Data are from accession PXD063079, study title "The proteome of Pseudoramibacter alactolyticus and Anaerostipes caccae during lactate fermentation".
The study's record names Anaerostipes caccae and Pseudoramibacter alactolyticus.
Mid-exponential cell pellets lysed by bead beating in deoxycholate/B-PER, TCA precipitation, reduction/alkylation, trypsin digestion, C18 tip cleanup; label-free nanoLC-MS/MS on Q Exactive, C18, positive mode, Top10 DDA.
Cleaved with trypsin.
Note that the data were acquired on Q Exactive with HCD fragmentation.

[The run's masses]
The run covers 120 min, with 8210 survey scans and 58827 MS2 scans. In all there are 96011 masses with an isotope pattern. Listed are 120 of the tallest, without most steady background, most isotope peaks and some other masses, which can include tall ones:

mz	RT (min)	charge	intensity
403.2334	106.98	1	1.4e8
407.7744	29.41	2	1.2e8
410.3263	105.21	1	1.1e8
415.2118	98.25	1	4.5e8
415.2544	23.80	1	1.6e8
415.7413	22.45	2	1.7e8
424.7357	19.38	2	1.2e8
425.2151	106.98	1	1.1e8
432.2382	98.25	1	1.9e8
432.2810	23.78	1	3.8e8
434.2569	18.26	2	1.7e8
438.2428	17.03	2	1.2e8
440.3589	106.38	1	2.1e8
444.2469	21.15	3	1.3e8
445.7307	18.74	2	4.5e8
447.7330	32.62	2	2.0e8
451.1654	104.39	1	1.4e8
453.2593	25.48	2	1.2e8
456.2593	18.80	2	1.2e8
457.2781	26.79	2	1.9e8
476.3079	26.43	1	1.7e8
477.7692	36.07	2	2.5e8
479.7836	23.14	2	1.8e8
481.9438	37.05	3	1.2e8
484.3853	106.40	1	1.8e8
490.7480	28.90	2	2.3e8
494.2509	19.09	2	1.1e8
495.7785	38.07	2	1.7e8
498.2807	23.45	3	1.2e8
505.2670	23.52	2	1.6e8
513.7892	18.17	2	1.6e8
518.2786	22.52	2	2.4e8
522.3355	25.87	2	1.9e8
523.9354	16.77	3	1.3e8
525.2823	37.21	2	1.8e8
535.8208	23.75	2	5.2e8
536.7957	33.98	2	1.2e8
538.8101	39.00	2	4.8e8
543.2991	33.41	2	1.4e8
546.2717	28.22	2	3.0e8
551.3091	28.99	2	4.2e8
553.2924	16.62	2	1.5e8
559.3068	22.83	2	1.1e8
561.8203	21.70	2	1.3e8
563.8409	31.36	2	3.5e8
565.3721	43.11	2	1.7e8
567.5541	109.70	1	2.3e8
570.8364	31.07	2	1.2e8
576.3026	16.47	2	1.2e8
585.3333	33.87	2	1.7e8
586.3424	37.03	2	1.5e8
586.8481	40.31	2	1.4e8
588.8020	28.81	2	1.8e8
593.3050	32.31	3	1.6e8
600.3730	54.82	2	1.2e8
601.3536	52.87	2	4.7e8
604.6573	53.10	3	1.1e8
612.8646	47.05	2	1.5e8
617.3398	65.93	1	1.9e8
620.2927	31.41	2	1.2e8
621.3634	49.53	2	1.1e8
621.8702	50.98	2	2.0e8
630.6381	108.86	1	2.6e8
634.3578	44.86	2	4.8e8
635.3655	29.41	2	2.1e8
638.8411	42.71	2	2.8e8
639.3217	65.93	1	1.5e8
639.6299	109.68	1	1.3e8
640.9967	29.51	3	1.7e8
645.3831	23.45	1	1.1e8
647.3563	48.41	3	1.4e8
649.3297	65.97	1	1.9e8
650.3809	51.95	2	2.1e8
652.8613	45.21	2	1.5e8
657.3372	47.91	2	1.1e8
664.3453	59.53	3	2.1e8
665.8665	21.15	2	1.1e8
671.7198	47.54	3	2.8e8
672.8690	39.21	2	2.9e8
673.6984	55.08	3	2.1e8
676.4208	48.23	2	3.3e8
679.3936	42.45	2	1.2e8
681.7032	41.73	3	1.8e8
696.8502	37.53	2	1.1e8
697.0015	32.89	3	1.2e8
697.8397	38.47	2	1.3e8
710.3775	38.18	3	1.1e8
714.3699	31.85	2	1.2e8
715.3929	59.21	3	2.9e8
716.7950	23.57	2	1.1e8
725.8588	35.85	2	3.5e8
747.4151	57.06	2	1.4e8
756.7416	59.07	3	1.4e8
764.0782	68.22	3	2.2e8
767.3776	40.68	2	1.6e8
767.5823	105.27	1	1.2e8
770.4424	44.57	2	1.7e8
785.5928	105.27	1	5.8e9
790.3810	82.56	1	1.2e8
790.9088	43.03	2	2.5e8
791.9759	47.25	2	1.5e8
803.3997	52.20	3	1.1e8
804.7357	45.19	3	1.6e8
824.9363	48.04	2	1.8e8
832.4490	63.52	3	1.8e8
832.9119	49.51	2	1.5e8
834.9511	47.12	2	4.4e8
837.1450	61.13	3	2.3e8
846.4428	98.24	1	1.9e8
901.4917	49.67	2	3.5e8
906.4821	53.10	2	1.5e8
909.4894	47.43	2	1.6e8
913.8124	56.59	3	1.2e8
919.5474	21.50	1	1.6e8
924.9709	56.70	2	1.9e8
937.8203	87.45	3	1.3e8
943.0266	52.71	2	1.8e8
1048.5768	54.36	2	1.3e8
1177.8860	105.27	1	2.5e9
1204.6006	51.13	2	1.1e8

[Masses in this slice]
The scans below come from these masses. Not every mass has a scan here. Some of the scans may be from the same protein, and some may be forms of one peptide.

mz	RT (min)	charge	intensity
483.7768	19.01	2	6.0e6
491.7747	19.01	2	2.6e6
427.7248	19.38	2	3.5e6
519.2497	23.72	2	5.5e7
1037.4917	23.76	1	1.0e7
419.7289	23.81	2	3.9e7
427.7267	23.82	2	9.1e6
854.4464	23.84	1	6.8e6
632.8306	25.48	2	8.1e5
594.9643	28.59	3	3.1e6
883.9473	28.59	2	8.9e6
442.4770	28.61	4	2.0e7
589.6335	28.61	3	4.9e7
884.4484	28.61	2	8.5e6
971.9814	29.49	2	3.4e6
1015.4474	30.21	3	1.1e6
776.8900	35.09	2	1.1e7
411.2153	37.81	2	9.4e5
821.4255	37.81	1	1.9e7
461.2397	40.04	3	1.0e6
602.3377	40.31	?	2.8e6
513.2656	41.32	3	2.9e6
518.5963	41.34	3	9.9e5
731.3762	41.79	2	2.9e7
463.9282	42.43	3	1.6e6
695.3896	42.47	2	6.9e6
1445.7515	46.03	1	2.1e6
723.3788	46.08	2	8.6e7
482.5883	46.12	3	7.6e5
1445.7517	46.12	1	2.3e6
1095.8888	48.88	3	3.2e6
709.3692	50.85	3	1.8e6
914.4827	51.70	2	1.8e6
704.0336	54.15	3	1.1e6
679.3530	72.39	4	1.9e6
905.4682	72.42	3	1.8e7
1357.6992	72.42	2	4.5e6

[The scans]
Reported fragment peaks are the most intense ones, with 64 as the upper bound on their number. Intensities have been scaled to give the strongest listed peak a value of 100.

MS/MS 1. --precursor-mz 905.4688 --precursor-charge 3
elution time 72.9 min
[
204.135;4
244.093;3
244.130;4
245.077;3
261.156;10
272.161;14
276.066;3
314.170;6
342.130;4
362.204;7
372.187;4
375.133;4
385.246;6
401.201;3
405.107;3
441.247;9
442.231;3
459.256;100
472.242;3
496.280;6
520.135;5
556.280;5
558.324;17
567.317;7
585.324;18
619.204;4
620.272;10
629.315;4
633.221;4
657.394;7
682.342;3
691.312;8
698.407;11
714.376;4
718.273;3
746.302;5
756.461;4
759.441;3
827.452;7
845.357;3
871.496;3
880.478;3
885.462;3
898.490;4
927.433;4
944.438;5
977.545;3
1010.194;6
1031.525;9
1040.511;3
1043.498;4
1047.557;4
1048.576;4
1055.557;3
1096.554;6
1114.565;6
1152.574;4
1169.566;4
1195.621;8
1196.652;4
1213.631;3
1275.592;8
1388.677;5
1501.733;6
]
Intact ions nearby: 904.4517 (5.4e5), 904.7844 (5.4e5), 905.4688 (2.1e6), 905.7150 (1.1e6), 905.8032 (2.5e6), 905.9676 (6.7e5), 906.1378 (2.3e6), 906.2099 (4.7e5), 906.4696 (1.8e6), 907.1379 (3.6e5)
Ion assignments:
| m/z | ion |
|---|---|
| 261.156 | y2 |
| 362.204 | y3 |
| 459.256 | y4 |
| 558.324 | y5 |
| 657.394 | y6 |
| 756.461 | y7 |
| 871.496 | y8 |
| 1031.525 | y9 |
| 1275.592 | y11 |
| 1388.677 | y12 |
| 272.161 | b3 |
| 385.246 | b4 |
| 585.324 | b6 |
| 698.407 | b7 |
| 827.452 | b8 |
| 898.490 | b9 |
| 1114.565 | b11 |
| 1213.631 | b12 |
| 244.130 | y2-NH3 |
| 441.247 | y4-H2O |
| 442.231 | y4-NH3 |
| 496.280 | b5-H2O |
| 567.317 | b6-H2O |
| 880.478 | b9-H2O |
| 1096.554 | b11-H2O |
| 1195.621 | b12-H2O |
| 245.077 | int DE |
| 276.066 | int C(+57.02)D |
| 314.170 | int LEA |
| 375.133 | int C(+57.02)DV |
| 405.107 | int DEC(+57.02) |
| 520.135 | int DEC(+57.02)D |
Candidate sequences:
#1 SALLEAIEADTVLLDEC(+57.02)DVVVPTNK 99%
From: Glycolate oxidase, subunit GlcD (ANACAC_01345, B0MCQ3, Anaerostipes caccae)

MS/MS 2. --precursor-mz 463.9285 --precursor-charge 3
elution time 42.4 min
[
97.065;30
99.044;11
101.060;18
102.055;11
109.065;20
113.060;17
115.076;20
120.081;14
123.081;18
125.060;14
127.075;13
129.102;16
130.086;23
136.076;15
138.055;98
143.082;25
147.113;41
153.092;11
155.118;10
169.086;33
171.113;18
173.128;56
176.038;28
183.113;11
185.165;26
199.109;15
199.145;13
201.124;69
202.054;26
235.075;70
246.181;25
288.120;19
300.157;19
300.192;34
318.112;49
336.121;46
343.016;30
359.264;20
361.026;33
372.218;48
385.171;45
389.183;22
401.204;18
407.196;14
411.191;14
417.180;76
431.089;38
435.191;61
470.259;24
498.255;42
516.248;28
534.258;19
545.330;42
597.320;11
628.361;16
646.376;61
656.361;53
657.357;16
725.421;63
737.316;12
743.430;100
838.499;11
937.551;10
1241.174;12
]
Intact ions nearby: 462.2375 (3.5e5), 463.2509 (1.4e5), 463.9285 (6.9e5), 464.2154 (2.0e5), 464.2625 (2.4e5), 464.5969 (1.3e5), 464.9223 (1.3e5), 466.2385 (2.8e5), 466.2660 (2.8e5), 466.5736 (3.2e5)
Ion assignments:
| m/z | ion |
|---|---|
| 147.113 | y1 |
| 246.181 | y2 |
| 359.264 | y3 |
| 545.330 | y5 |
| 646.376 | y6 |
| 743.430 | y7 |
| 372.218 | y7++ |
| 235.075 | b2 |
| 336.121 | b3 |
| 435.191 | b4 |
| 534.258 | b5 |
| 129.102 | y1-H2O |
| 130.086 | y1-NH3 |
| 628.361 | y6-H2O |
| 725.421 | y7-H2O |
| 838.499 | y8-H2O |
| 318.112 | b3-H2O |
| 417.180 | b4-H2O |
| 516.248 | b5-H2O |
| 407.196 | a4 |
| 171.113 | int PT-CO |
| 173.128 | int TV-CO |
| 183.113 | int TV-H2O |
| 199.109 | int PT |
| 199.145 | int VV |
| 201.124 | int TV |
| 288.120 | int TGE |
| 300.157 | int GEI |
| 300.192 | int TVV |
| 385.171 | int PTGE |
| 401.204 | int TGEI |
| 498.255 | int PTGEI |
| 597.320 | int PTGEIV |
| 102.055 | immonium E |
Candidate sequences:
#1 AM(+31.99)TVVLPTGEIVK 85%
From: Glycolate oxidase, subunit GlcD (ANACAC_01345, B0MCQ3, Anaerostipes caccae)

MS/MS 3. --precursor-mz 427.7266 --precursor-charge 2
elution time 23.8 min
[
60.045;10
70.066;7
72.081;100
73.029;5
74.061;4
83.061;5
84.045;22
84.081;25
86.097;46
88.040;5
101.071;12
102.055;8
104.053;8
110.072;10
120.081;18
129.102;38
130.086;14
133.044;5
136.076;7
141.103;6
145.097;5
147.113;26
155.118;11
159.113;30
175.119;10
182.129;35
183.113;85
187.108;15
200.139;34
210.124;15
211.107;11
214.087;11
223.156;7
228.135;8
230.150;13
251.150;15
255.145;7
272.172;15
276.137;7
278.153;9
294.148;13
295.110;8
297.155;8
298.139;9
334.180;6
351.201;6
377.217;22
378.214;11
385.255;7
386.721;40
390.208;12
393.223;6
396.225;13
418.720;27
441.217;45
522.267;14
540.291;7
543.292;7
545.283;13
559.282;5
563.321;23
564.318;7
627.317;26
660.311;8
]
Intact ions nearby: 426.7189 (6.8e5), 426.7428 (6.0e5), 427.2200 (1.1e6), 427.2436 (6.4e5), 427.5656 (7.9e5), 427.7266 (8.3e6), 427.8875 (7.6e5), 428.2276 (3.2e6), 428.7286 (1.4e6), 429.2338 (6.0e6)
Ion assignments:
| m/z | ion |
|---|---|
| 147.113 | y1 |
| 294.148 | y2 |
| 441.217 | y3 |
| 540.291 | y4 |
| 627.317 | y5 |
| 228.135 | b2 |
| 129.102 | y1-H2O |
| 130.086 | y1-NH3 |
| 230.150 | y2-CH4SO |
| 276.137 | y2-H2O |
| 377.217 | y3-CH4SO |
| 563.321 | y5-CH4SO |
| 210.124 | b2-H2O |
| 211.107 | b2-NH3 |
| 297.155 | b3-H2O |
| 298.139 | b3-NH3 |
| 396.225 | b4-H2O |
| 543.292 | b5-H2O |
| 101.071 | a1 |
| 200.139 | a2 |
| 418.720 | precursor-H2O++ |
| 60.045 | immonium S |
| 72.081 | immonium V |
| 84.045 | immonium Q-NH3 |
| 84.081 | immonium K-NH3 |
| 104.053 | immonium M |
| 120.081 | immonium F |
Candidate sequences:
#1 QVSVFM(+15.99)K 99%
From: Glycolate oxidase, subunit GlcD (ANACAC_01345, B0MCQ3, Anaerostipes caccae)

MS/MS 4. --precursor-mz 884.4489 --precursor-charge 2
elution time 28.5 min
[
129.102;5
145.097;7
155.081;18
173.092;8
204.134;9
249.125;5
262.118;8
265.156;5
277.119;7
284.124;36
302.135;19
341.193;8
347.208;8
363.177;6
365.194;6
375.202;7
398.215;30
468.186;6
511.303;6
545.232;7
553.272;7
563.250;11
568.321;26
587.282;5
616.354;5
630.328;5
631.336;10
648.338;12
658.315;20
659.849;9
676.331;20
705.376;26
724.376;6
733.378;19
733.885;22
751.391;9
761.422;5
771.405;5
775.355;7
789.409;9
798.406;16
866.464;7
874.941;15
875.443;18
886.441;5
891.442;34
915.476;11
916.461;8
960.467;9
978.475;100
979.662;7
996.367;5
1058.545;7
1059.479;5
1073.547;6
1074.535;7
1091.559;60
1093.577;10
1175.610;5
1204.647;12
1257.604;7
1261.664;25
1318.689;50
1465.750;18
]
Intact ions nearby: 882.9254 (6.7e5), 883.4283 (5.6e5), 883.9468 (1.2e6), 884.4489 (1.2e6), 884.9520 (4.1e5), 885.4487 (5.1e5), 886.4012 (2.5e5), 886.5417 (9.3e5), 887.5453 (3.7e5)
Ion assignments:
| m/z | ion |
|---|---|
| 204.134 | y2 |
| 341.193 | y3 |
| 398.215 | y4 |
| 511.303 | y5 |
| 568.321 | y6 |
| 705.376 | y7 |
| 891.442 | y9 |
| 978.475 | y10 |
| 1091.559 | y11 |
| 1204.647 | y12 |
| 1261.664 | y13 |
| 631.336 | y13++ |
| 1318.689 | y14 |
| 659.849 | y14++ |
| 1465.750 | y15 |
| 733.378 | y15++ |
| 173.092 | b2 |
| 302.135 | b3 |
| 563.250 | b6 |
| 676.331 | b7 |
| 789.409 | b8 |
| 129.102 | y1-H2O |
| 960.467 | y10-H2O |
| 1073.547 | y11-H2O |
| 1074.535 | y11-NH3 |
| 724.376 | y15-H2O++ |
| 155.081 | b2-H2O |
| 284.124 | b3-H2O |
| 545.232 | b6-H2O |
| 658.315 | b7-H2O |
| 771.405 | b8-H2O |
| 145.097 | a2 |
| 648.338 | a7 |
| 761.422 | a8 |
| 874.941 | precursor-H2O++ |
| 875.443 | precursor-NH3++ |
| 249.125 | int EF-CO |
| 262.118 | int FGG |
| 277.119 | int EF |
| 365.194 | int HGIG |
| 375.202 | int FGGL |
| 733.885 | y15++ 13C |
Candidate sequences:
#1 ATEFGGLISGEHGIGHGK as its M+1 isotope 99%
From: Glycolate oxidase, subunit GlcD (ANACAC_01345, B0MCQ3, Anaerostipes caccae)

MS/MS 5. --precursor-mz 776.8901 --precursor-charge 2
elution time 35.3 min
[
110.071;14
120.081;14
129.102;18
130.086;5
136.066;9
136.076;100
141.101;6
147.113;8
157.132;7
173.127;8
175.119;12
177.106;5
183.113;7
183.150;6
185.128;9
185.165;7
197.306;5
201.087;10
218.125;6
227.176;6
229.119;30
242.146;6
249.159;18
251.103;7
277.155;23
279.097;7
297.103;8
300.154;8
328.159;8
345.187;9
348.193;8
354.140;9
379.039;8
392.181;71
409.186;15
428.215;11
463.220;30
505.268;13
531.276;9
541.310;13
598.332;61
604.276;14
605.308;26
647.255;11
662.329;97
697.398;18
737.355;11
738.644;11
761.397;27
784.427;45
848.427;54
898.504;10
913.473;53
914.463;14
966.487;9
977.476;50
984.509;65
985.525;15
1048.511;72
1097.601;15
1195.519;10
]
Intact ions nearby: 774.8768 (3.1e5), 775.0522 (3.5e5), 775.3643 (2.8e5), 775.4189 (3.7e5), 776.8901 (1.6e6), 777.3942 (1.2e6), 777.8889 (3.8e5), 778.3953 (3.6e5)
Ion assignments:
| m/z | ion |
|---|---|
| 175.119 | y1 |
| 409.186 | y3 |
| 605.308 | y5 |
| 662.329 | y6 |
| 761.397 | y7 |
| 848.427 | y8 |
| 977.476 | y9 |
| 1048.511 | y10 |
| 229.119 | b2 |
| 392.181 | b3 |
| 505.268 | b4 |
| 345.187 | y3-CH4SO |
| 541.310 | y5-CH4SO |
| 598.332 | y6-CH4SO |
| 697.398 | y7-CH4SO |
| 784.427 | y8-CH4SO |
| 913.473 | y9-CH4SO |
| 984.509 | y10-CH4SO |
| 1097.601 | y11-CH4SO |
| 157.132 | int LA-CO |
| 185.128 | int LA |
| 201.087 | int AE |
| 249.159 | int YL-CO |
| 251.103 | int DY-CO |
| 277.155 | int YL |
| 279.097 | int DY |
| 348.193 | int YLA |
| 463.220 | int DYLA |
| 136.076 | immonium Y |
Candidate sequences:
#1 LDYLAESVGPVSM(+15.99)R 99%
From: Glycolate oxidase, subunit GlcD (ANACAC_01345, B0MCQ3, Anaerostipes caccae)

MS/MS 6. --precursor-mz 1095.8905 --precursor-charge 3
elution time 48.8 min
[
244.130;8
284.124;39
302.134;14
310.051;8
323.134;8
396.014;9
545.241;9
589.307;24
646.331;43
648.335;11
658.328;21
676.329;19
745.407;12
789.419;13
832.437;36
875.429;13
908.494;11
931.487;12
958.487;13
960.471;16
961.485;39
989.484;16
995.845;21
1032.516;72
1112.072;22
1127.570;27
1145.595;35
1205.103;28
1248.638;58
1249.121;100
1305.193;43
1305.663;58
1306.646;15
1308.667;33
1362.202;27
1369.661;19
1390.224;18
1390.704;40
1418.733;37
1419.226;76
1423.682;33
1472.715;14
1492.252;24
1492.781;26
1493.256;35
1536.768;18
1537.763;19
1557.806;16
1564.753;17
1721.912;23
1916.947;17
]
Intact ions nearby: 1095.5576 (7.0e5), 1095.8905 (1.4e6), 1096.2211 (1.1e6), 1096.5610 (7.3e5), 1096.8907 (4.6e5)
Ion assignments:
| m/z | ion |
|---|---|
| 589.307 | y5 |
| 646.331 | y6 |
| 745.407 | y7 |
| 832.437 | y8 |
| 961.485 | y9 |
| 1032.516 | y10 |
| 1145.595 | y11 |
| 1308.667 | y12 |
| 1423.682 | y13 |
| 1536.768 | y14 |
| 1721.912 | y16 |
| 958.487 | y18++ |
| 1112.072 | y21++ |
| 1205.103 | y23++ |
| 1248.638 | y24++ |
| 1390.224 | y27++ |
| 1418.733 | y28++ |
| 1492.252 | y29++ |
| 302.134 | b3 |
| 676.329 | b7 |
| 789.419 | b8 |
| 1369.661 | b14 |
| 931.487 | b19++ |
| 1127.570 | y11-H2O |
| 284.124 | b3-H2O |
| 545.241 | b6-H2O |
| 658.328 | b7-H2O |
| 648.335 | a7 |
| 244.130 | int SVG |
| 1419.226 | y28++ 13C |
| 1537.763 | y14 13C |
Candidate sequences:
#1 ATEFGGLISGEHGIGHGKLDYLAESVGPVSMR as its M+1 isotope 99%
From: Glycolate oxidase, subunit GlcD (ANACAC_01345, B0MCQ3, Anaerostipes caccae)

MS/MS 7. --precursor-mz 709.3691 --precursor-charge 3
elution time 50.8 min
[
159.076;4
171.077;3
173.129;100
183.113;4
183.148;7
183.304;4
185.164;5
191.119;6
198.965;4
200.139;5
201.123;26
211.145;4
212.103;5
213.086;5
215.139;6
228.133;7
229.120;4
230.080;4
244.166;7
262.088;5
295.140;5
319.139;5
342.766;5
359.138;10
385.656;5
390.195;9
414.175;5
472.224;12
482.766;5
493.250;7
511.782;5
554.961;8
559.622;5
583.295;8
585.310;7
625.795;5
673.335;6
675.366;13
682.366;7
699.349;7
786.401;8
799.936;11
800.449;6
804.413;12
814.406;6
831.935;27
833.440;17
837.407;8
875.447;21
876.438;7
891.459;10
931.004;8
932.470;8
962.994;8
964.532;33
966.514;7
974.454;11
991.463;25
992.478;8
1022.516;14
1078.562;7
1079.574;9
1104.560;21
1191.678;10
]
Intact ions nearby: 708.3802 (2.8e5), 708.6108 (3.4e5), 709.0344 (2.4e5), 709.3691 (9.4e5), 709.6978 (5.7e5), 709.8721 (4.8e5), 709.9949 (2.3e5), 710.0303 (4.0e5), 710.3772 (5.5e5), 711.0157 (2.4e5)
Ion assignments:
| m/z | ion |
|---|---|
| 583.295 | y4 |
| 682.366 | y5 |
| 964.532 | y8 |
| 482.766 | y8++ |
| 1078.562 | y9 |
| 1191.678 | y10 |
| 831.935 | y14++ |
| 962.994 | y16++ |
| 201.123 | b2 |
| 183.113 | b2-H2O |
| 173.129 | a2 |
| 359.138 | int PNM(+15.99) |
| 472.224 | int PNM(+15.99)I |
| 585.310 | int PNM(+15.99)IL |
| 699.349 | int PNM(+15.99)ILN |
| 1079.574 | y9 13C |
Candidate sequences:
#1 TVFDPNM(+15.99)ILNPGKVC(+57.02)YKL as its M+1 isotope 80%
#2 TVFDP(+15.99)NMILNPGKVC(+57.02)YKL as its M+1 isotope 5%
From: Glycolate oxidase, subunit GlcD (ANACAC_01345, B0MCQ3, Anaerostipes caccae)

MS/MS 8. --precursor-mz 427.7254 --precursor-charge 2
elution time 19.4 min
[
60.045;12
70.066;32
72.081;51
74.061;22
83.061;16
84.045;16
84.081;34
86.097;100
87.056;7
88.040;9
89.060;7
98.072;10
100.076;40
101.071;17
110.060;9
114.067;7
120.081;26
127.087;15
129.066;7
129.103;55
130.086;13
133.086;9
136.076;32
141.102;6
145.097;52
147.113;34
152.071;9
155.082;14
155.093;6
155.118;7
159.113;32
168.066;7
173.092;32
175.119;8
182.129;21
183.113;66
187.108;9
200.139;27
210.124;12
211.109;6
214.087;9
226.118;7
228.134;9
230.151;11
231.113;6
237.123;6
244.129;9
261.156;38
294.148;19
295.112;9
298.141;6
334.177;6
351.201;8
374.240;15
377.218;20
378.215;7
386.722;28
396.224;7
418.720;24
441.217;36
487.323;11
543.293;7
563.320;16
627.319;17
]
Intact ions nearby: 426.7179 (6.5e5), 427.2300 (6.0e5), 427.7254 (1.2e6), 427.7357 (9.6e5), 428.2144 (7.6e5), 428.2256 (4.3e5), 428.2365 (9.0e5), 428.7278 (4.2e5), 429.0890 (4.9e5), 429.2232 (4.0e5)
The same precursor as scan 3, but 4 min earlier. The peaks in common include scan 3's b2, y1, y2, y3 and y5.
Ion assignments:
| m/z | ion |
|---|---|
| 147.113 | y1 |
| 294.148 | y2 |
| 441.217 | y3 |
| 627.319 | y5 |
| 228.134 | b2 |
| 129.103 | y1-H2O |
| 130.086 | y1-NH3 |
| 230.151 | y2-CH4SO |
| 377.218 | y3-CH4SO |
| 563.320 | y5-CH4SO |
| 210.124 | b2-H2O |
| 211.109 | b2-NH3 |
| 298.141 | b3-NH3 |
| 396.224 | b4-H2O |
| 543.293 | b5-H2O |
| 101.071 | a1 |
| 200.139 | a2 |
| 418.720 | precursor-H2O++ |
| 334.177 | int SVF |
| 60.045 | immonium S |
| 72.081 | immonium V |
| 84.045 | immonium Q-NH3 |
| 84.081 | immonium K-NH3 |
| 120.081 | immonium F |
Candidate sequences:
#1 QVSVFM(+15.99)K 99%
From: Glycolate oxidase, subunit GlcD (ANACAC_01345, B0MCQ3, Anaerostipes caccae)

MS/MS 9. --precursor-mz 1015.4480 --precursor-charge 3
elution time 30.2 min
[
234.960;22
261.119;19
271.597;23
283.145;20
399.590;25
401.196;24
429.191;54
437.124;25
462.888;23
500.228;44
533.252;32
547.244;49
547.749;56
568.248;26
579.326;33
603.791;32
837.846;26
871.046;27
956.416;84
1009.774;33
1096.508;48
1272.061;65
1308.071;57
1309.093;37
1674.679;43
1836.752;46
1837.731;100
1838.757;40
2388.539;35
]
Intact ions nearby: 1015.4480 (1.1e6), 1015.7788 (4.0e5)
Ion assignments:
| m/z | ion |
|---|---|
| 579.326 | y4 |
| 1096.508 | y8 |
| 1836.752 | y14 |
| 1272.061 | y21++ |
| 429.191 | b4 |
| 500.228 | b5 |
| 956.416 | b10 |
| 547.244 | b11++ |
| 603.791 | b12++ |
| 401.196 | a4 |
| 547.749 | b11++ 13C |
Candidate sequences:
#1 SFGHAGDGNLHIYTC(+57.02)SNDMQEEEFRK as its M+2 isotope 50%
#2 SFGHAGDGNLHIYTC(+57.02)SN(+0.98)DMQEEEFRK as its M+1 isotope 40%
From: Glycolate oxidase, subunit GlcD (ANACAC_01345, B0MCQ3, Anaerostipes caccae)

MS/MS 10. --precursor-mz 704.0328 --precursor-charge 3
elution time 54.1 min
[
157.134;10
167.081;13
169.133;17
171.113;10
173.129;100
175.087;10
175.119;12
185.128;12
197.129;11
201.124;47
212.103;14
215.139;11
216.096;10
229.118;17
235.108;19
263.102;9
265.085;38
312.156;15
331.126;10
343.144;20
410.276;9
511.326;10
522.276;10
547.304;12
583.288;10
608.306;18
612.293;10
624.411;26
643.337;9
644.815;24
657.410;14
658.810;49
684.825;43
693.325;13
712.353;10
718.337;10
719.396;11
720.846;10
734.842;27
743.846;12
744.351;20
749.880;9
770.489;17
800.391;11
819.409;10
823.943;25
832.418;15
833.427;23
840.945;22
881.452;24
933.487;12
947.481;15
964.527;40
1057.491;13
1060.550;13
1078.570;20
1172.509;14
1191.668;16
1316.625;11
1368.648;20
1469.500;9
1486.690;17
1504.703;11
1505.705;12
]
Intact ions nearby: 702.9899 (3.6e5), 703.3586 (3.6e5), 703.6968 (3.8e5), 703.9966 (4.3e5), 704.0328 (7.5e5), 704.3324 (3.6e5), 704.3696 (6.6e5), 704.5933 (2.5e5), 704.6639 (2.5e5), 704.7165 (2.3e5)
Ion assignments:
| m/z | ion |
|---|---|
| 583.288 | y4 |
| 964.527 | y8 |
| 1078.570 | y9 |
| 1191.668 | y10 |
| 823.943 | y14++ |
| 881.452 | y15++ |
| 201.124 | b2 |
| 173.129 | a2 |
| 343.144 | int PNM |
Candidate sequences:
#1 TVFDPNMILNPGKVC(+57.02)YKL as its M+1 isotope 90%
From: Glycolate oxidase, subunit GlcD (ANACAC_01345, B0MCQ3, Anaerostipes caccae)

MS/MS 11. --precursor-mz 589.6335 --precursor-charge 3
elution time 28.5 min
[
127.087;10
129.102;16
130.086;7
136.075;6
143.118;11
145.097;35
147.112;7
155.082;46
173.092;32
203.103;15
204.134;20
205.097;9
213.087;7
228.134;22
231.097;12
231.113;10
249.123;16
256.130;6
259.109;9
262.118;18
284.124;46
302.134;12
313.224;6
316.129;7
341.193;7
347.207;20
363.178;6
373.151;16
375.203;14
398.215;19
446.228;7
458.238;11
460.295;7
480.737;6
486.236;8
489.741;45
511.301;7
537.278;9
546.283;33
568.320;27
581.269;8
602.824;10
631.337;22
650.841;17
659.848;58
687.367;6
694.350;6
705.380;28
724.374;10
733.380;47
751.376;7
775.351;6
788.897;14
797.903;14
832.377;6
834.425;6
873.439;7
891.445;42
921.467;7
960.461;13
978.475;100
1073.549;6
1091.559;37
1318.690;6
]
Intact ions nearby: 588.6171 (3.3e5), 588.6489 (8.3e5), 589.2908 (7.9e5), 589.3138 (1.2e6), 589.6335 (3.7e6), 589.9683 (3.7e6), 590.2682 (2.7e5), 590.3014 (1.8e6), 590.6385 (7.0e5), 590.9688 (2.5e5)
Ion assignments:
| m/z | ion |
|---|---|
| 147.112 | y1 |
| 204.134 | y2 |
| 341.193 | y3 |
| 398.215 | y4 |
| 511.301 | y5 |
| 568.320 | y6 |
| 705.380 | y7 |
| 834.425 | y8 |
| 891.445 | y9 |
| 446.228 | y9++ |
| 978.475 | y10 |
| 489.741 | y10++ |
| 1091.559 | y11 |
| 546.283 | y11++ |
| 602.824 | y12++ |
| 631.337 | y13++ |
| 1318.690 | y14 |
| 659.848 | y14++ |
| 733.380 | y15++ |
| 797.903 | y16++ |
| 173.092 | b2 |
| 302.134 | b3 |
| 129.102 | y1-H2O |
| 130.086 | y1-NH3 |
| 873.439 | y9-H2O |
| 960.461 | y10-H2O |
| 480.737 | y10-H2O++ |
| 1073.549 | y11-H2O |
| 537.278 | y11-H2O++ |
| 650.841 | y14-H2O++ |
| 724.374 | y15-H2O++ |
| 788.897 | y16-H2O++ |
| 155.082 | b2-H2O |
| 284.124 | b3-H2O |
| 145.097 | a2 |
| 203.103 | int TE-CO |
| 205.097 | int FG |
| 213.087 | int TE-H2O |
| 228.134 | int GGL |
| 231.097 | int TE |
| 262.118 | int FGG |
| 375.203 | int FGGL |
Candidate sequences:
#1 ATEFGGLISGEHGIGHGK 99%
From: Glycolate oxidase, subunit GlcD (ANACAC_01345, B0MCQ3, Anaerostipes caccae)

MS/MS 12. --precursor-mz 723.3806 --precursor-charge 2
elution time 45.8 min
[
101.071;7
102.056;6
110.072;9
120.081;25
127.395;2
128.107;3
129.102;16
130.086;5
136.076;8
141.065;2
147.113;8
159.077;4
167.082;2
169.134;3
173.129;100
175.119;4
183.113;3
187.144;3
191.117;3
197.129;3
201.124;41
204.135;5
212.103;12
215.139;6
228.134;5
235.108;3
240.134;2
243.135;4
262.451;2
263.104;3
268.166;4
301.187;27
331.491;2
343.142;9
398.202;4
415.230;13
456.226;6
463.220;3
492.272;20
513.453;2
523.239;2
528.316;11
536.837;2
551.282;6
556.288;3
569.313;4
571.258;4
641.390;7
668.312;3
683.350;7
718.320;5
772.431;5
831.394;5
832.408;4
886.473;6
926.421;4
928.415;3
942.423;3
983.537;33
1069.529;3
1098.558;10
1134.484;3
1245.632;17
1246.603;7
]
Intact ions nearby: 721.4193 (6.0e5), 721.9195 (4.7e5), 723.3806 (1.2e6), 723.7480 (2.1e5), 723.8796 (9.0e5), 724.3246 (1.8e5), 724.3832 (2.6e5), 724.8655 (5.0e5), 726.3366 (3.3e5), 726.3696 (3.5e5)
Ion assignments:
| m/z | ion |
|---|---|
| 147.113 | y1 |
| 204.135 | y2 |
| 301.187 | y3 |
| 415.230 | y4 |
| 528.316 | y5 |
| 772.431 | y7 |
| 983.537 | y9 |
| 492.272 | y9++ |
| 1098.558 | y10 |
| 1245.632 | y11 |
| 201.124 | b2 |
| 463.220 | b4 |
| 129.102 | y1-H2O |
| 130.086 | y1-NH3 |
| 398.202 | y4-NH3 |
| 183.113 | b2-H2O |
| 173.129 | a2 |
| 212.103 | int PN |
| 228.134 | int LN |
| 235.108 | int FD-CO |
| 263.104 | int FD |
| 343.142 | int PNM |
| 456.226 | int PNMI |
| 569.313 | int PNMIL |
| 683.350 | int PNMILN |
| 120.081 | immonium F |
Candidate sequences:
#1 TVFDPNMILNPGK 99%
From: Glycolate oxidase, subunit GlcD (ANACAC_01345, B0MCQ3, Anaerostipes caccae)

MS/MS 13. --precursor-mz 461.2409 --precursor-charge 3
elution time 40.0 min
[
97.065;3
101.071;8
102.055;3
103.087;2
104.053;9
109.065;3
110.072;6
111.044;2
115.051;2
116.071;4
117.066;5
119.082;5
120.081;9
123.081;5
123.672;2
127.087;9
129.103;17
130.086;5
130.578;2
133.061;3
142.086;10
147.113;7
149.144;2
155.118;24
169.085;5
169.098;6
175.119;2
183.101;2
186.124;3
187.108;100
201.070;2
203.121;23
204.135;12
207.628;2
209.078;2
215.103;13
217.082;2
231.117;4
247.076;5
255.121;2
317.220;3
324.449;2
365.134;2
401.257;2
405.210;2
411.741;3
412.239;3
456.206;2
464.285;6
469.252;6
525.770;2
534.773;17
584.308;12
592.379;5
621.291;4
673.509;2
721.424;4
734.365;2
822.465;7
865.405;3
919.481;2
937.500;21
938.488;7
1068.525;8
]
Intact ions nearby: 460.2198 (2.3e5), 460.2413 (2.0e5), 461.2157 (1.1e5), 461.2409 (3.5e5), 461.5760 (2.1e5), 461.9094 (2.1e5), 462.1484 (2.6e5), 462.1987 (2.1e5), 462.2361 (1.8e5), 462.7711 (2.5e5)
Ion assignments:
| m/z | ion |
|---|---|
| 147.113 | y1 |
| 204.135 | y2 |
| 317.220 | y3 |
| 464.285 | y4 |
| 592.379 | y5 |
| 721.424 | y6 |
| 822.465 | y7 |
| 411.741 | y7++ |
| 937.500 | y8 |
| 469.252 | y8++ |
| 1068.525 | y9 |
| 534.773 | y9++ |
| 584.308 | y10++ |
| 215.103 | b2 |
| 129.103 | y1-H2O |
| 130.086 | y1-NH3 |
| 186.124 | y2-H2O |
| 919.481 | y8-H2O |
| 525.770 | y9-H2O++ |
| 187.108 | a2 |
| 203.121 | int VM-CO |
| 217.082 | int DT |
| 231.117 | int VM |
| 247.076 | int MD |
| 405.210 | int EKF |
| 102.055 | immonium E |
| 104.053 | immonium M |
| 120.081 | immonium F |
Candidate sequences:
#1 DVVMDTEKFLGK 99%
From: Glycolate oxidase, subunit GlcD (ANACAC_01345, B0MCQ3, Anaerostipes caccae)

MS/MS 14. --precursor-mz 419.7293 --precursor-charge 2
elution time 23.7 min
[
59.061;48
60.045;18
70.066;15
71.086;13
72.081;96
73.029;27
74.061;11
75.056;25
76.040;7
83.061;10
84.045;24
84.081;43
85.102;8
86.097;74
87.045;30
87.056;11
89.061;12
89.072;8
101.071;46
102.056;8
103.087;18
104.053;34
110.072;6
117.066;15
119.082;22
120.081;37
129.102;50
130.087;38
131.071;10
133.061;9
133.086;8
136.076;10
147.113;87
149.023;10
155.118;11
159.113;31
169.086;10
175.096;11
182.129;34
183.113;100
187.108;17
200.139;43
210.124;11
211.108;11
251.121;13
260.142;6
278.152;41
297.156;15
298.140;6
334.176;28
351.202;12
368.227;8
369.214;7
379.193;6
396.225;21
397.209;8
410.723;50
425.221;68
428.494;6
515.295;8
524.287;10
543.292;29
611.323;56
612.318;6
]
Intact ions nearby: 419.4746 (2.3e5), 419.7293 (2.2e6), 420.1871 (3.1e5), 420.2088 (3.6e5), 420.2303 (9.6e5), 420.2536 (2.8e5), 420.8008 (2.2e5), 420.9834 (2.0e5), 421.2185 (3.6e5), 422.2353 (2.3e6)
Against scan 8, the neutral mass is about 15.99 Da lighter. Recurring here: that scan's y1. Moved by the same mass: that scan's y2 to 278.152, y3 to 425.221, y5 to 611.323.
Ion assignments:
| m/z | ion |
|---|---|
| 147.113 | y1 |
| 278.152 | y2 |
| 425.221 | y3 |
| 524.287 | y4 |
| 611.323 | y5 |
| 129.102 | y1-H2O |
| 130.087 | y1-NH3 |
| 260.142 | y2-H2O |
| 210.124 | b2-H2O |
| 211.108 | b2-NH3 |
| 297.156 | b3-H2O |
| 298.140 | b3-NH3 |
| 396.225 | b4-H2O |
| 397.209 | b4-NH3 |
| 543.292 | b5-H2O |
| 101.071 | a1 |
| 200.139 | a2 |
| 410.723 | precursor-H2O++ |
| 159.113 | int VS-CO |
| 187.108 | int VS |
| 334.176 | int SVF |
| 60.045 | immonium S |
| 72.081 | immonium V |
| 84.045 | immonium Q-NH3 |
| 84.081 | immonium K-NH3 |
| 104.053 | immonium M |
| 120.081 | immonium F |
Candidate sequences:
#1 QVSVFMK 99%
From: Glycolate oxidase, subunit GlcD (ANACAC_01345, B0MCQ3, Anaerostipes caccae)

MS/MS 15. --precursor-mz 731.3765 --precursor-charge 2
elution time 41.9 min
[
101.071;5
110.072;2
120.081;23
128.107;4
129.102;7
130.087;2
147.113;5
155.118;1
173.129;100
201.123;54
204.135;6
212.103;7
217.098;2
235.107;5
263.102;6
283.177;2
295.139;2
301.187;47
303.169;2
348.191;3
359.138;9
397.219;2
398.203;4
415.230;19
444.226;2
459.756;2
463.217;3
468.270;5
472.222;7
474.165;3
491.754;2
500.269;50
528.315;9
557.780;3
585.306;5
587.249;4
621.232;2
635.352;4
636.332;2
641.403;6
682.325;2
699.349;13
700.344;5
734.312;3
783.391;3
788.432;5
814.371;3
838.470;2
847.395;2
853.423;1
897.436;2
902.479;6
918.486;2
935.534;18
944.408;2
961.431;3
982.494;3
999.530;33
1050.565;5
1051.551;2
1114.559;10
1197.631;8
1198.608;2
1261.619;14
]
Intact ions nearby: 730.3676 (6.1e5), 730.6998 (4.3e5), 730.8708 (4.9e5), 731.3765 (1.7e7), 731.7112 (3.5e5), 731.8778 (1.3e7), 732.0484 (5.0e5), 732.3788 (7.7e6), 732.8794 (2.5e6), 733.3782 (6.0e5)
Relative to scan 12, this peptide measures about 15.99 Da heavier. Recurring here: that scan's b2, b4, y1, y2, y3, y4 and y5. Moved by the same mass, divided by the ion's charge: scan 12's y7 to 788.432, y9 to 999.530, y9++ to 500.269, y10 to 1114.559, y11 to 1261.619.
Ion assignments:
| m/z | ion |
|---|---|
| 147.113 | y1 |
| 204.135 | y2 |
| 301.187 | y3 |
| 415.230 | y4 |
| 528.315 | y5 |
| 641.403 | y6 |
| 788.432 | y7 |
| 902.479 | y8 |
| 999.530 | y9 |
| 500.269 | y9++ |
| 1114.559 | y10 |
| 557.780 | y10++ |
| 1261.619 | y11 |
| 201.123 | b2 |
| 348.191 | b3 |
| 463.217 | b4 |
| 129.102 | y1-H2O |
| 130.087 | y1-NH3 |
| 283.177 | y3-H2O |
| 397.219 | y4-H2O |
| 398.203 | y4-NH3 |
| 935.534 | y9-CH4SO |
| 982.494 | y9-NH3 |
| 468.270 | y9-CH4SO++ |
| 491.754 | y9-NH3++ |
| 1050.565 | y10-CH4SO |
| 1197.631 | y11-CH4SO |
| 173.129 | a2 |
| 212.103 | int PN |
| 235.107 | int FD-CO |
| 263.102 | int FD |
| 359.138 | int PNM(+15.99) |
| 472.222 | int PNM(+15.99)I |
| 474.165 | int DPNM(+15.99) |
| 585.306 | int PNM(+15.99)IL |
| 699.349 | int PNM(+15.99)ILN |
| 120.081 | immonium F |
Candidate sequences:
#1 TVFDPNM(+15.99)ILNPGK 99%
From: Glycolate oxidase, subunit GlcD (ANACAC_01345, B0MCQ3, Anaerostipes caccae)

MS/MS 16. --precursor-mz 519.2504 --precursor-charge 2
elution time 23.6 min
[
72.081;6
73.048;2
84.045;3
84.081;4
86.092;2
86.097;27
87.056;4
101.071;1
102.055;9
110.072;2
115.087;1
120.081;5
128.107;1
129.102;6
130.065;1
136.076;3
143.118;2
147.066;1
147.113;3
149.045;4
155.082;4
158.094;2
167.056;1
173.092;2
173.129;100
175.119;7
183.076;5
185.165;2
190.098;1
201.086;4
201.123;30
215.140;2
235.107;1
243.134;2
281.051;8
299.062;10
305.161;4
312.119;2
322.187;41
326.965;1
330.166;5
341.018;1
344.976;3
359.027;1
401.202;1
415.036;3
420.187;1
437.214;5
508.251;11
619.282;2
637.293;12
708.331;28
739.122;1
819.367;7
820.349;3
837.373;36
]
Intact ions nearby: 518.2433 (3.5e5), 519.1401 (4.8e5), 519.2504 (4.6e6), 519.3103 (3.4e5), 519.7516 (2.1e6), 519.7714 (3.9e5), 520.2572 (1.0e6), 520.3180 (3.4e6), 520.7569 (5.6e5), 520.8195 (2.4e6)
Ion assignments:
| m/z | ion |
|---|---|
| 175.119 | y1 |
| 322.187 | y2 |
| 437.214 | y3 |
| 508.251 | y4 |
| 637.293 | y5 |
| 708.331 | y6 |
| 837.373 | y7 |
| 201.123 | b2 |
| 330.166 | b3 |
| 401.202 | b4 |
| 158.094 | y1-NH3 |
| 305.161 | y2-NH3 |
| 420.187 | y3-NH3 |
| 619.282 | y5-H2O |
| 819.367 | y7-H2O |
| 820.349 | y7-NH3 |
| 173.129 | a2 |
| 173.092 | int EA-CO |
| 183.076 | int EA-H2O |
| 201.086 | int EA |
| 215.140 | int LE-CO |
| 243.134 | int LE |
| 84.045 | immonium E-H2O |
| 86.097 | immonium L/I |
| 102.055 | immonium E |
| 120.081 | immonium F |
Candidate sequences:
#1 SLEAEADFR 99%
From: Glycolate oxidase, subunit GlcD (ANACAC_01345, B0MCQ3, Anaerostipes caccae)

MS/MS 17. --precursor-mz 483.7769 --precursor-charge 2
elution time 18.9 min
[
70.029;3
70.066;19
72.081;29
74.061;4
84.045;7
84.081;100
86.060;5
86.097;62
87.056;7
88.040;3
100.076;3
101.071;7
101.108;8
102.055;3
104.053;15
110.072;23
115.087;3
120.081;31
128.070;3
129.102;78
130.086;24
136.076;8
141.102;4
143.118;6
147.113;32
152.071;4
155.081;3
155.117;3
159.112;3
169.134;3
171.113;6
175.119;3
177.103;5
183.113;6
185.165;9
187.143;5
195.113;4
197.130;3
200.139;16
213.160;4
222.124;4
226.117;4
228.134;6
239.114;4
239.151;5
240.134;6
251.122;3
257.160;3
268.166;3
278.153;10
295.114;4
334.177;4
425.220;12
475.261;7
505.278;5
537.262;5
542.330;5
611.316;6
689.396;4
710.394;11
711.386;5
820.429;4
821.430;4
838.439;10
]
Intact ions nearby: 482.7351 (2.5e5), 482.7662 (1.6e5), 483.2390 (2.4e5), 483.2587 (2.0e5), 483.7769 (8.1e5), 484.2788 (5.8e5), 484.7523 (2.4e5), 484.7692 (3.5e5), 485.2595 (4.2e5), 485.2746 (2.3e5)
Against scan 14, the neutral mass is about 128.10 Da heavier. Recurring here: scan 14's y1, y2, y3 and y5.
Ion assignments:
| m/z | ion |
|---|---|
| 147.113 | y1 |
| 278.153 | y2 |
| 425.220 | y3 |
| 611.316 | y5 |
| 710.394 | y6 |
| 838.439 | y7 |
| 257.160 | b2 |
| 542.330 | b5 |
| 689.396 | b6 |
| 820.429 | b7 |
| 129.102 | y1-H2O |
| 130.086 | y1-NH3 |
| 821.430 | y7-NH3 |
| 239.151 | b2-H2O |
| 240.134 | b2-NH3 |
| 101.108 | a1 |
| 475.261 | precursor-NH3++ |
| 334.177 | int SVF |
| 72.081 | immonium V |
| 84.045 | immonium Q-NH3 |
| 84.081 | immonium K-NH3 |
| 101.071 | immonium Q |
| 104.053 | immonium M |
| 120.081 | immonium F |
Candidate sequences:
#1 KQVSVFMK 99%
From: Glycolate oxidase, subunit GlcD (ANACAC_01345, B0MCQ3, Anaerostipes caccae)

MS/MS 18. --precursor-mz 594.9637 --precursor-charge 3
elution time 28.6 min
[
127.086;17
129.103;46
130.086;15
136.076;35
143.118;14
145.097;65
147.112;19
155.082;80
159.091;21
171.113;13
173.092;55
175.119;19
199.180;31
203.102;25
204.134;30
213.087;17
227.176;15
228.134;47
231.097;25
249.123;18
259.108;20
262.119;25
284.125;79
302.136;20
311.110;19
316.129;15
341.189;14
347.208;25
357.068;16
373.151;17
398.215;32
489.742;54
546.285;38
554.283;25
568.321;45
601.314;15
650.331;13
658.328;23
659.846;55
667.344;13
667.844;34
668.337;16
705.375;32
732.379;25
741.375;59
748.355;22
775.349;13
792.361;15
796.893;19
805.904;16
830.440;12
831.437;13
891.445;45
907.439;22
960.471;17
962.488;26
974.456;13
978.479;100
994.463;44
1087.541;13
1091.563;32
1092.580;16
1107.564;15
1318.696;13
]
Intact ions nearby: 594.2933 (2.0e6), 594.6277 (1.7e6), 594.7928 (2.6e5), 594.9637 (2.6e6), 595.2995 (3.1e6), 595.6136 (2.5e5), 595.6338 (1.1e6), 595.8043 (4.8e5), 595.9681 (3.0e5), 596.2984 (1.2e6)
Ion assignments: -
Candidate sequences: no reliable match

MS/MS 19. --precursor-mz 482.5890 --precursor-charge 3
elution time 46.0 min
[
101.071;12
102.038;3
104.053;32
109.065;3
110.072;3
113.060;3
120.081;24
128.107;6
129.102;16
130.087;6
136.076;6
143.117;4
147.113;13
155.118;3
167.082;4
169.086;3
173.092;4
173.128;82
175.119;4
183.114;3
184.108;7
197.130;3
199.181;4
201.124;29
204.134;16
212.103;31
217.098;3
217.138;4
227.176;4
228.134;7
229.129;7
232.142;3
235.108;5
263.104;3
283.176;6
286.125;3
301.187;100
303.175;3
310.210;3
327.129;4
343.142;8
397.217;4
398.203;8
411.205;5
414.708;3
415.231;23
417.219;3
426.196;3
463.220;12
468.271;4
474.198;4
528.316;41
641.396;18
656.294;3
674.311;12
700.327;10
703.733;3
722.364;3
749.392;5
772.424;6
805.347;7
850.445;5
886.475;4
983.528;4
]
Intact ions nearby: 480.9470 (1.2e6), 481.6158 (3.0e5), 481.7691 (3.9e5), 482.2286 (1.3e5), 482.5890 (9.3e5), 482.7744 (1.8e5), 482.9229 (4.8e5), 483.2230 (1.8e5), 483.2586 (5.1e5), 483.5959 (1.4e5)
The same neutral mass as scan 12, at another charge and at about the same time. Recurring here: that scan's b4, y1, y2, y3, y4, y5, y7 and y9.
Ion assignments:
| m/z | ion |
|---|---|
| 147.113 | y1 |
| 204.134 | y2 |
| 301.187 | y3 |
| 415.231 | y4 |
| 528.316 | y5 |
| 641.396 | y6 |
| 772.424 | y7 |
| 886.475 | y8 |
| 983.528 | y9 |
| 201.124 | b2 |
| 463.220 | b4 |
| 674.311 | b6 |
| 805.347 | b7 |
| 129.102 | y1-H2O |
| 130.087 | y1-NH3 |
| 283.176 | y3-H2O |
| 397.217 | y4-H2O |
| 398.203 | y4-NH3 |
| 183.114 | b2-H2O |
| 656.294 | b6-H2O |
| 173.128 | a2 |
| 184.108 | int PN-CO |
| 199.181 | int IL-CO |
| 212.103 | int PN |
| 227.176 | int IL |
| 228.134 | int LN |
| 235.108 | int FD-CO |
| 263.104 | int FD |
| 327.129 | int DPN |
| 343.142 | int PNM |
| 474.198 | int FDPN |
| 104.053 | immonium M |
| 120.081 | immonium F |
Candidate sequences:
#1 TVFDPNMILNPGK 99%
From: Glycolate oxidase, subunit GlcD (ANACAC_01345, B0MCQ3, Anaerostipes caccae)

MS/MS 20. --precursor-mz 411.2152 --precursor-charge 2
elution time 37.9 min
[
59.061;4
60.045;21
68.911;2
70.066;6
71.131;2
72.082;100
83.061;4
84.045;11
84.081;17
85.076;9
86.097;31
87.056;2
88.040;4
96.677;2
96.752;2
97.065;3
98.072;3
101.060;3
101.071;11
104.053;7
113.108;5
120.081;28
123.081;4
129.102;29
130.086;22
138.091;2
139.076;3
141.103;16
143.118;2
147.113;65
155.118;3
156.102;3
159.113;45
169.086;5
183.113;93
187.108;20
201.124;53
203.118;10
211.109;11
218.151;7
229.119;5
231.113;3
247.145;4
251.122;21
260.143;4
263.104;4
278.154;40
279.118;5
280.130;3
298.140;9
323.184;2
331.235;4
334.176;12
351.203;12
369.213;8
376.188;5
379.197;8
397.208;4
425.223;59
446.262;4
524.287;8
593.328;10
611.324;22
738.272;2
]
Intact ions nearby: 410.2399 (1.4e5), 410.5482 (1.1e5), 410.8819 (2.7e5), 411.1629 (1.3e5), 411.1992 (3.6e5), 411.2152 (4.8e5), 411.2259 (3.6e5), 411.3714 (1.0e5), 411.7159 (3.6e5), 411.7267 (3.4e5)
Relative to scan 14, the neutral mass is about 17.03 Da lighter. The peaks in common include scan 14's y1, y2, y3, y4 and y5.
Ion assignments:
| m/z | ion |
|---|---|
| 147.113 | y1 |
| 278.154 | y2 |
| 425.223 | y3 |
| 524.287 | y4 |
| 611.324 | y5 |
| 211.109 | b2 |
| 298.140 | b3 |
| 397.208 | b4 |
| 129.102 | y1-H2O |
| 130.086 | y1-NH3 |
| 260.143 | y2-H2O |
| 280.130 | b3-H2O |
| 379.197 | b4-H2O |
| 84.045 | a1 |
| 183.113 | a2 |
| 369.213 | a4 |
| 159.113 | int VS-CO |
| 187.108 | int VS |
| 247.145 | int VF |
| 251.122 | int FM-CO |
| 279.118 | int FM |
| 334.176 | int SVF |
| 60.045 | immonium S |
| 72.082 | immonium V |
| 84.081 | immonium K-NH3 |
| 101.071 | immonium Q |
| 104.053 | immonium M |
| 120.081 | immonium F |
Candidate sequences:
#1 (-17.03)-QVSVFMK 99%
From: Glycolate oxidase, subunit GlcD (ANACAC_01345, B0MCQ3, Anaerostipes caccae)
Probably mixed in: DIFDLAK (2+), giving y2 218.151, b2 229.119, y3 331.235, b3 376.188, y4 446.262, y5 593.328

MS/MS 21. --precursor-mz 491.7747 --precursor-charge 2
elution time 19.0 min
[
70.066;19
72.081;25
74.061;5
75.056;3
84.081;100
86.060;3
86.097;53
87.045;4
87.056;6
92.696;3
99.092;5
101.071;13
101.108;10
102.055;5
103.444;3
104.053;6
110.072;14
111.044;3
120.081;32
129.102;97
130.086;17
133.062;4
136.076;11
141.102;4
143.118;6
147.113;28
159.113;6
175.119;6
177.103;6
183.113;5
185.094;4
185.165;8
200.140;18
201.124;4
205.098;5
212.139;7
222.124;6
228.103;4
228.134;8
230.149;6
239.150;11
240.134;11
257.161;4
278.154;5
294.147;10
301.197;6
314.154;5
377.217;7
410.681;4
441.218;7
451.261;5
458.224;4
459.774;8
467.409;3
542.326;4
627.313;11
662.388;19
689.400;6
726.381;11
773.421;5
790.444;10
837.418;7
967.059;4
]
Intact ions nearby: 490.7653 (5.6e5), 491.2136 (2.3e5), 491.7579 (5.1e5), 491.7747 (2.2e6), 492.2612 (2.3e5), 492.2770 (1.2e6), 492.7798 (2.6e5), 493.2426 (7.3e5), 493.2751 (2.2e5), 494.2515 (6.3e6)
Relative to scan 17, this peptide measures about 16.00 Da heavier. Shared peaks include scan 17's b2, b5, b6 and y1. Shifted by that mass: that scan's y2 to 294.147, y3 to 441.218, y5 to 627.313, y6 to 726.381.
Ion assignments:
| m/z | ion |
|---|---|
| 147.113 | y1 |
| 294.147 | y2 |
| 441.218 | y3 |
| 627.313 | y5 |
| 726.381 | y6 |
| 257.161 | b2 |
| 542.326 | b5 |
| 689.400 | b6 |
| 129.102 | y1-H2O |
| 130.086 | y1-NH3 |
| 230.149 | y2-CH4SO |
| 377.217 | y3-CH4SO |
| 662.388 | y6-CH4SO |
| 790.444 | y7-CH4SO |
| 837.418 | y7-NH3 |
| 239.150 | b2-H2O |
| 240.134 | b2-NH3 |
| 101.108 | a1 |
| 459.774 | precursor-CH4SO++ |
| 72.081 | immonium V |
| 84.081 | immonium K-NH3 |
| 101.071 | immonium Q |
| 104.053 | immonium M |
| 120.081 | immonium F |
Candidate sequences:
#1 KQVSVFM(+15.99)K 99%
From: Glycolate oxidase, subunit GlcD (ANACAC_01345, B0MCQ3, Anaerostipes caccae)

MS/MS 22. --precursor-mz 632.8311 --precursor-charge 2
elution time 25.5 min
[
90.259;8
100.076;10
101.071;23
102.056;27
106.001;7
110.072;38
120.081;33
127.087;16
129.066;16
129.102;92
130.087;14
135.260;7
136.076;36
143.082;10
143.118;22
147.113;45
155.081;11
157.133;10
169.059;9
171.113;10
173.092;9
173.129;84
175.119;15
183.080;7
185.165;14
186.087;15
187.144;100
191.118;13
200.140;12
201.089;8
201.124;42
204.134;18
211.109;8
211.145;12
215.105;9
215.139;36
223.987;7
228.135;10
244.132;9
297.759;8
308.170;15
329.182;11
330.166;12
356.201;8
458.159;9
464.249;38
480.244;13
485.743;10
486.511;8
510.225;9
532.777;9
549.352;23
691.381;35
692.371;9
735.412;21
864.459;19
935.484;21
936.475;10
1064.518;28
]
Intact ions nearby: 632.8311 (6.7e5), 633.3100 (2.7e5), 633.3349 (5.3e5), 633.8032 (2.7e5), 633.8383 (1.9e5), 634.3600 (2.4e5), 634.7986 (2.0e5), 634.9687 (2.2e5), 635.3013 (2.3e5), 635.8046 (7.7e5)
Against scan 16, this peptide measures about 227.16 Da heavier. The peaks in common include scan 16's b2 and b3. Shifted by that mass: that scan's y2 to 549.352 (y4 here), y4 to 735.412 (y6 here), y5 to 864.459 (y7 here).
Ion assignments:
| m/z | ion |
|---|---|
| 147.113 | y1 |
| 549.352 | y4 |
| 735.412 | y6 |
| 864.459 | y7 |
| 532.777 | y9++ |
| 201.124 | b2 |
| 330.166 | b3 |
| 129.102 | y1-H2O |
| 130.087 | y1-NH3 |
| 173.129 | a2 |
| 102.056 | immonium E |
| 120.081 | immonium F |
Candidate sequences:
#1 SLEAEADFRVK 99%
From: Glycolate oxidase, subunit GlcD (ANACAC_01345, B0MCQ3, Anaerostipes caccae)

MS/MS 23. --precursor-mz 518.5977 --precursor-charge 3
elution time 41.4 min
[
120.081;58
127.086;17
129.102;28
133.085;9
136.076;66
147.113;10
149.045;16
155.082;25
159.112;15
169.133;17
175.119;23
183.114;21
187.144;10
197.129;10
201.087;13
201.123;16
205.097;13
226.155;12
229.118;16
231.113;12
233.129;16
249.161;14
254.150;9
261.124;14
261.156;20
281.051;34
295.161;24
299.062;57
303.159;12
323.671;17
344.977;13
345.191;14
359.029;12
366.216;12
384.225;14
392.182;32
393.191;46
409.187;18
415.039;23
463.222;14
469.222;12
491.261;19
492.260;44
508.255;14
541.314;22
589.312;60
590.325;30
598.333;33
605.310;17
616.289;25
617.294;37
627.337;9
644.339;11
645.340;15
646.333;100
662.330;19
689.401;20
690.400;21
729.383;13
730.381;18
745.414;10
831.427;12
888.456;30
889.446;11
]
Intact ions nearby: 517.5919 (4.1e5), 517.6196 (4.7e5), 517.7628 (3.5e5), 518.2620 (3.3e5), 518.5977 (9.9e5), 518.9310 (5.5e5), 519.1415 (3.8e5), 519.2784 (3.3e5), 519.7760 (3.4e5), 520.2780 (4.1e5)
Ion assignments:
| m/z | ion |
|---|---|
| 175.119 | y1 |
| 409.187 | y3 |
| 205.097 | y3++ |
| 508.255 | y4 |
| 605.310 | y5 |
| 303.159 | y5++ |
| 662.330 | y6 |
| 229.118 | b2 |
| 392.182 | b3 |
| 345.191 | y3-CH4SO |
| 541.314 | y5-CH4SO |
| 598.333 | y6-CH4SO |
| 201.123 | a2 |
| 136.076 | immonium Y |
Candidate sequences:
#1 LDYLAESVGPVSM(+15.99)R as its M+1 isotope 75%
#2 LDYLAESVGP(+15.99)VSMR as its M+1 isotope 5%
From: Glycolate oxidase, subunit GlcD (ANACAC_01345, B0MCQ3, Anaerostipes caccae)

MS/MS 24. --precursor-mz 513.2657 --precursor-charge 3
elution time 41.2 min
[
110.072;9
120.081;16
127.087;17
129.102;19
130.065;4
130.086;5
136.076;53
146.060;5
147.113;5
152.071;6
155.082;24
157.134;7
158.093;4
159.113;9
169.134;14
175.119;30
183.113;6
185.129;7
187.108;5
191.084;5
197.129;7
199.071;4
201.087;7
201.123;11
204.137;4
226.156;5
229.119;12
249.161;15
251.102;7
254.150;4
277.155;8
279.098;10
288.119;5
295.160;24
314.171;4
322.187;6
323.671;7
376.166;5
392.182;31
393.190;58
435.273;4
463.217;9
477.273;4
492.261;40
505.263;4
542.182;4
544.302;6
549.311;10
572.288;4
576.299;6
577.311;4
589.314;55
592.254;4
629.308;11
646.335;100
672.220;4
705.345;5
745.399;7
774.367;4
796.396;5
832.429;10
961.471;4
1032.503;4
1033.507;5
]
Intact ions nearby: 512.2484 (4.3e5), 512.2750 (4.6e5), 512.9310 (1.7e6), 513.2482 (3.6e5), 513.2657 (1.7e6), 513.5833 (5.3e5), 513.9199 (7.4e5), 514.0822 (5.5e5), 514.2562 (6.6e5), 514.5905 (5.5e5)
Ion assignments:
| m/z | ion |
|---|---|
| 175.119 | y1 |
| 393.190 | y3 |
| 492.261 | y4 |
| 589.314 | y5 |
| 295.160 | y5++ |
| 646.335 | y6 |
| 323.671 | y6++ |
| 745.399 | y7 |
| 832.429 | y8 |
| 961.471 | y9 |
| 229.119 | b2 |
| 392.182 | b3 |
| 505.263 | b4 |
| 576.299 | b5 |
| 705.345 | b6 |
| 158.093 | y1-NH3 |
| 376.166 | y3-NH3 |
| 572.288 | y5-NH3 |
| 629.308 | y6-NH3 |
| 774.367 | b7-H2O |
| 201.123 | a2 |
| 477.273 | a4 |
| 127.087 | int GP-CO |
| 155.082 | int GP |
| 157.134 | int LA-CO |
| 159.113 | int SV-CO |
| 169.134 | int PV-CO |
| 185.129 | int LA |
| 187.108 | int SV |
| 197.129 | int PV |
| 201.087 | int AE |
| 249.161 | int YL-CO |
| 251.102 | int DY-CO |
| 254.150 | int VGP |
| 277.155 | int YL |
| 279.098 | int DY |
| 288.119 | int AES |
| 314.171 | int LAE |
| 463.217 | int DYLA |
| 136.076 | immonium Y |
Candidate sequences:
#1 LDYLAESVGPVSMR as its M+1 isotope 99%
From: Glycolate oxidase, subunit GlcD (ANACAC_01345, B0MCQ3, Anaerostipes caccae)

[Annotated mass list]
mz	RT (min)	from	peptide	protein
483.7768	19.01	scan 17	KQVSVFMK	Glycolate oxidase, subunit GlcD (B0MCQ3)
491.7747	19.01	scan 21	KQVSVFM(+15.99)K	Glycolate oxidase, subunit GlcD (B0MCQ3)
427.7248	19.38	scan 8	QVSVFM(+15.99)K	Glycolate oxidase, subunit GlcD (B0MCQ3)
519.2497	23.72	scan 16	SLEAEADFR	Glycolate oxidase, subunit GlcD (B0MCQ3)
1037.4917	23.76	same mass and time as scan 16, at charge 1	SLEAEADFR	Glycolate oxidase, subunit GlcD (B0MCQ3)
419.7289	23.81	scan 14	QVSVFMK	Glycolate oxidase, subunit GlcD (B0MCQ3)
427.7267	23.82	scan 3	QVSVFM(+15.99)K	Glycolate oxidase, subunit GlcD (B0MCQ3)
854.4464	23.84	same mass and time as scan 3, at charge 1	QVSVFM(+15.99)K	Glycolate oxidase, subunit GlcD (B0MCQ3)
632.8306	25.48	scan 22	SLEAEADFRVK	Glycolate oxidase, subunit GlcD (B0MCQ3)
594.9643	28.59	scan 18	not assigned	-
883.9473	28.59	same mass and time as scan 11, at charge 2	ATEFGGLISGEHGIGHGK	Glycolate oxidase, subunit GlcD (B0MCQ3)
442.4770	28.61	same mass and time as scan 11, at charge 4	ATEFGGLISGEHGIGHGK	Glycolate oxidase, subunit GlcD (B0MCQ3)
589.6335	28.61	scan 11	ATEFGGLISGEHGIGHGK	Glycolate oxidase, subunit GlcD (B0MCQ3)
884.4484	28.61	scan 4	ATEFGGLISGEHGIGHGK as its M+1 isotope	Glycolate oxidase, subunit GlcD (B0MCQ3)
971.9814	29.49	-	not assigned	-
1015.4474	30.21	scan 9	SFGHAGDGNLHIYTC(+57.02)SNDMQEEEFRK as its M+2 isotope (uncertain)	Glycolate oxidase, subunit GlcD (B0MCQ3)
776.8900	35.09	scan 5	LDYLAESVGPVSM(+15.99)R	Glycolate oxidase, subunit GlcD (B0MCQ3)
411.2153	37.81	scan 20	(-17.03)-QVSVFMK	Glycolate oxidase, subunit GlcD (B0MCQ3)
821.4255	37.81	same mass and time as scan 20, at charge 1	(-17.03)-QVSVFMK	Glycolate oxidase, subunit GlcD (B0MCQ3)
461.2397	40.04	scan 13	DVVMDTEKFLGK	Glycolate oxidase, subunit GlcD (B0MCQ3)
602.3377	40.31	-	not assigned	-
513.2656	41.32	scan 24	LDYLAESVGPVSMR as its M+1 isotope	Glycolate oxidase, subunit GlcD (B0MCQ3)
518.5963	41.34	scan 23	LDYLAESVGPVSM(+15.99)R as its M+1 isotope (site uncertain)	Glycolate oxidase, subunit GlcD (B0MCQ3)
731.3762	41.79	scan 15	TVFDPNM(+15.99)ILNPGK	Glycolate oxidase, subunit GlcD (B0MCQ3)
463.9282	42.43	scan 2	AM(+31.99)TVVLPTGEIVK	Glycolate oxidase, subunit GlcD (B0MCQ3)
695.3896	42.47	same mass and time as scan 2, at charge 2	AM(+31.99)TVVLPTGEIVK	Glycolate oxidase, subunit GlcD (B0MCQ3)
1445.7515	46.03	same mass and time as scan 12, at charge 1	TVFDPNMILNPGK	Glycolate oxidase, subunit GlcD (B0MCQ3)
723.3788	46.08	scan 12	TVFDPNMILNPGK	Glycolate oxidase, subunit GlcD (B0MCQ3)
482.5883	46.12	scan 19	TVFDPNMILNPGK	Glycolate oxidase, subunit GlcD (B0MCQ3)
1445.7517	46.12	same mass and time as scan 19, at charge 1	TVFDPNMILNPGK	Glycolate oxidase, subunit GlcD (B0MCQ3)
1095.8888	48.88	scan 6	ATEFGGLISGEHGIGHGKLDYLAESVGPVSMR as its M+1 isotope	Glycolate oxidase, subunit GlcD (B0MCQ3)
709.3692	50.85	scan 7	TVFDPNM(+15.99)ILNPGKVC(+57.02)YKL as its M+1 isotope (site uncertain)	Glycolate oxidase, subunit GlcD (B0MCQ3)
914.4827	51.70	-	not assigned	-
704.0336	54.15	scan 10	TVFDPNMILNPGKVC(+57.02)YKL as its M+1 isotope	Glycolate oxidase, subunit GlcD (B0MCQ3)
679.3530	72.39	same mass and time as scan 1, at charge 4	SALLEAIEADTVLLDEC(+57.02)DVVVPTNK	Glycolate oxidase, subunit GlcD (B0MCQ3)
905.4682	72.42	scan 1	SALLEAIEADTVLLDEC(+57.02)DVVVPTNK	Glycolate oxidase, subunit GlcD (B0MCQ3)
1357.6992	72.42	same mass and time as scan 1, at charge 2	SALLEAIEADTVLLDEC(+57.02)DVVVPTNK	Glycolate oxidase, subunit GlcD (B0MCQ3)

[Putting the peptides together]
- Scans 1, 2, 3, 4, 5, 6, 7, 8, 9, 10, 11, 12, 13, 14, 15, 16, 17, 19, 20, 21, 22, 23 and 24: 13 peptides of Glycolate oxidase, subunit GlcD (ANACAC_01345, B0MCQ3, Anaerostipes caccae). These scans cover residues 172-184, 262-273, 337-361, 371-414, 420-451 and 458-475 of its 475 residues.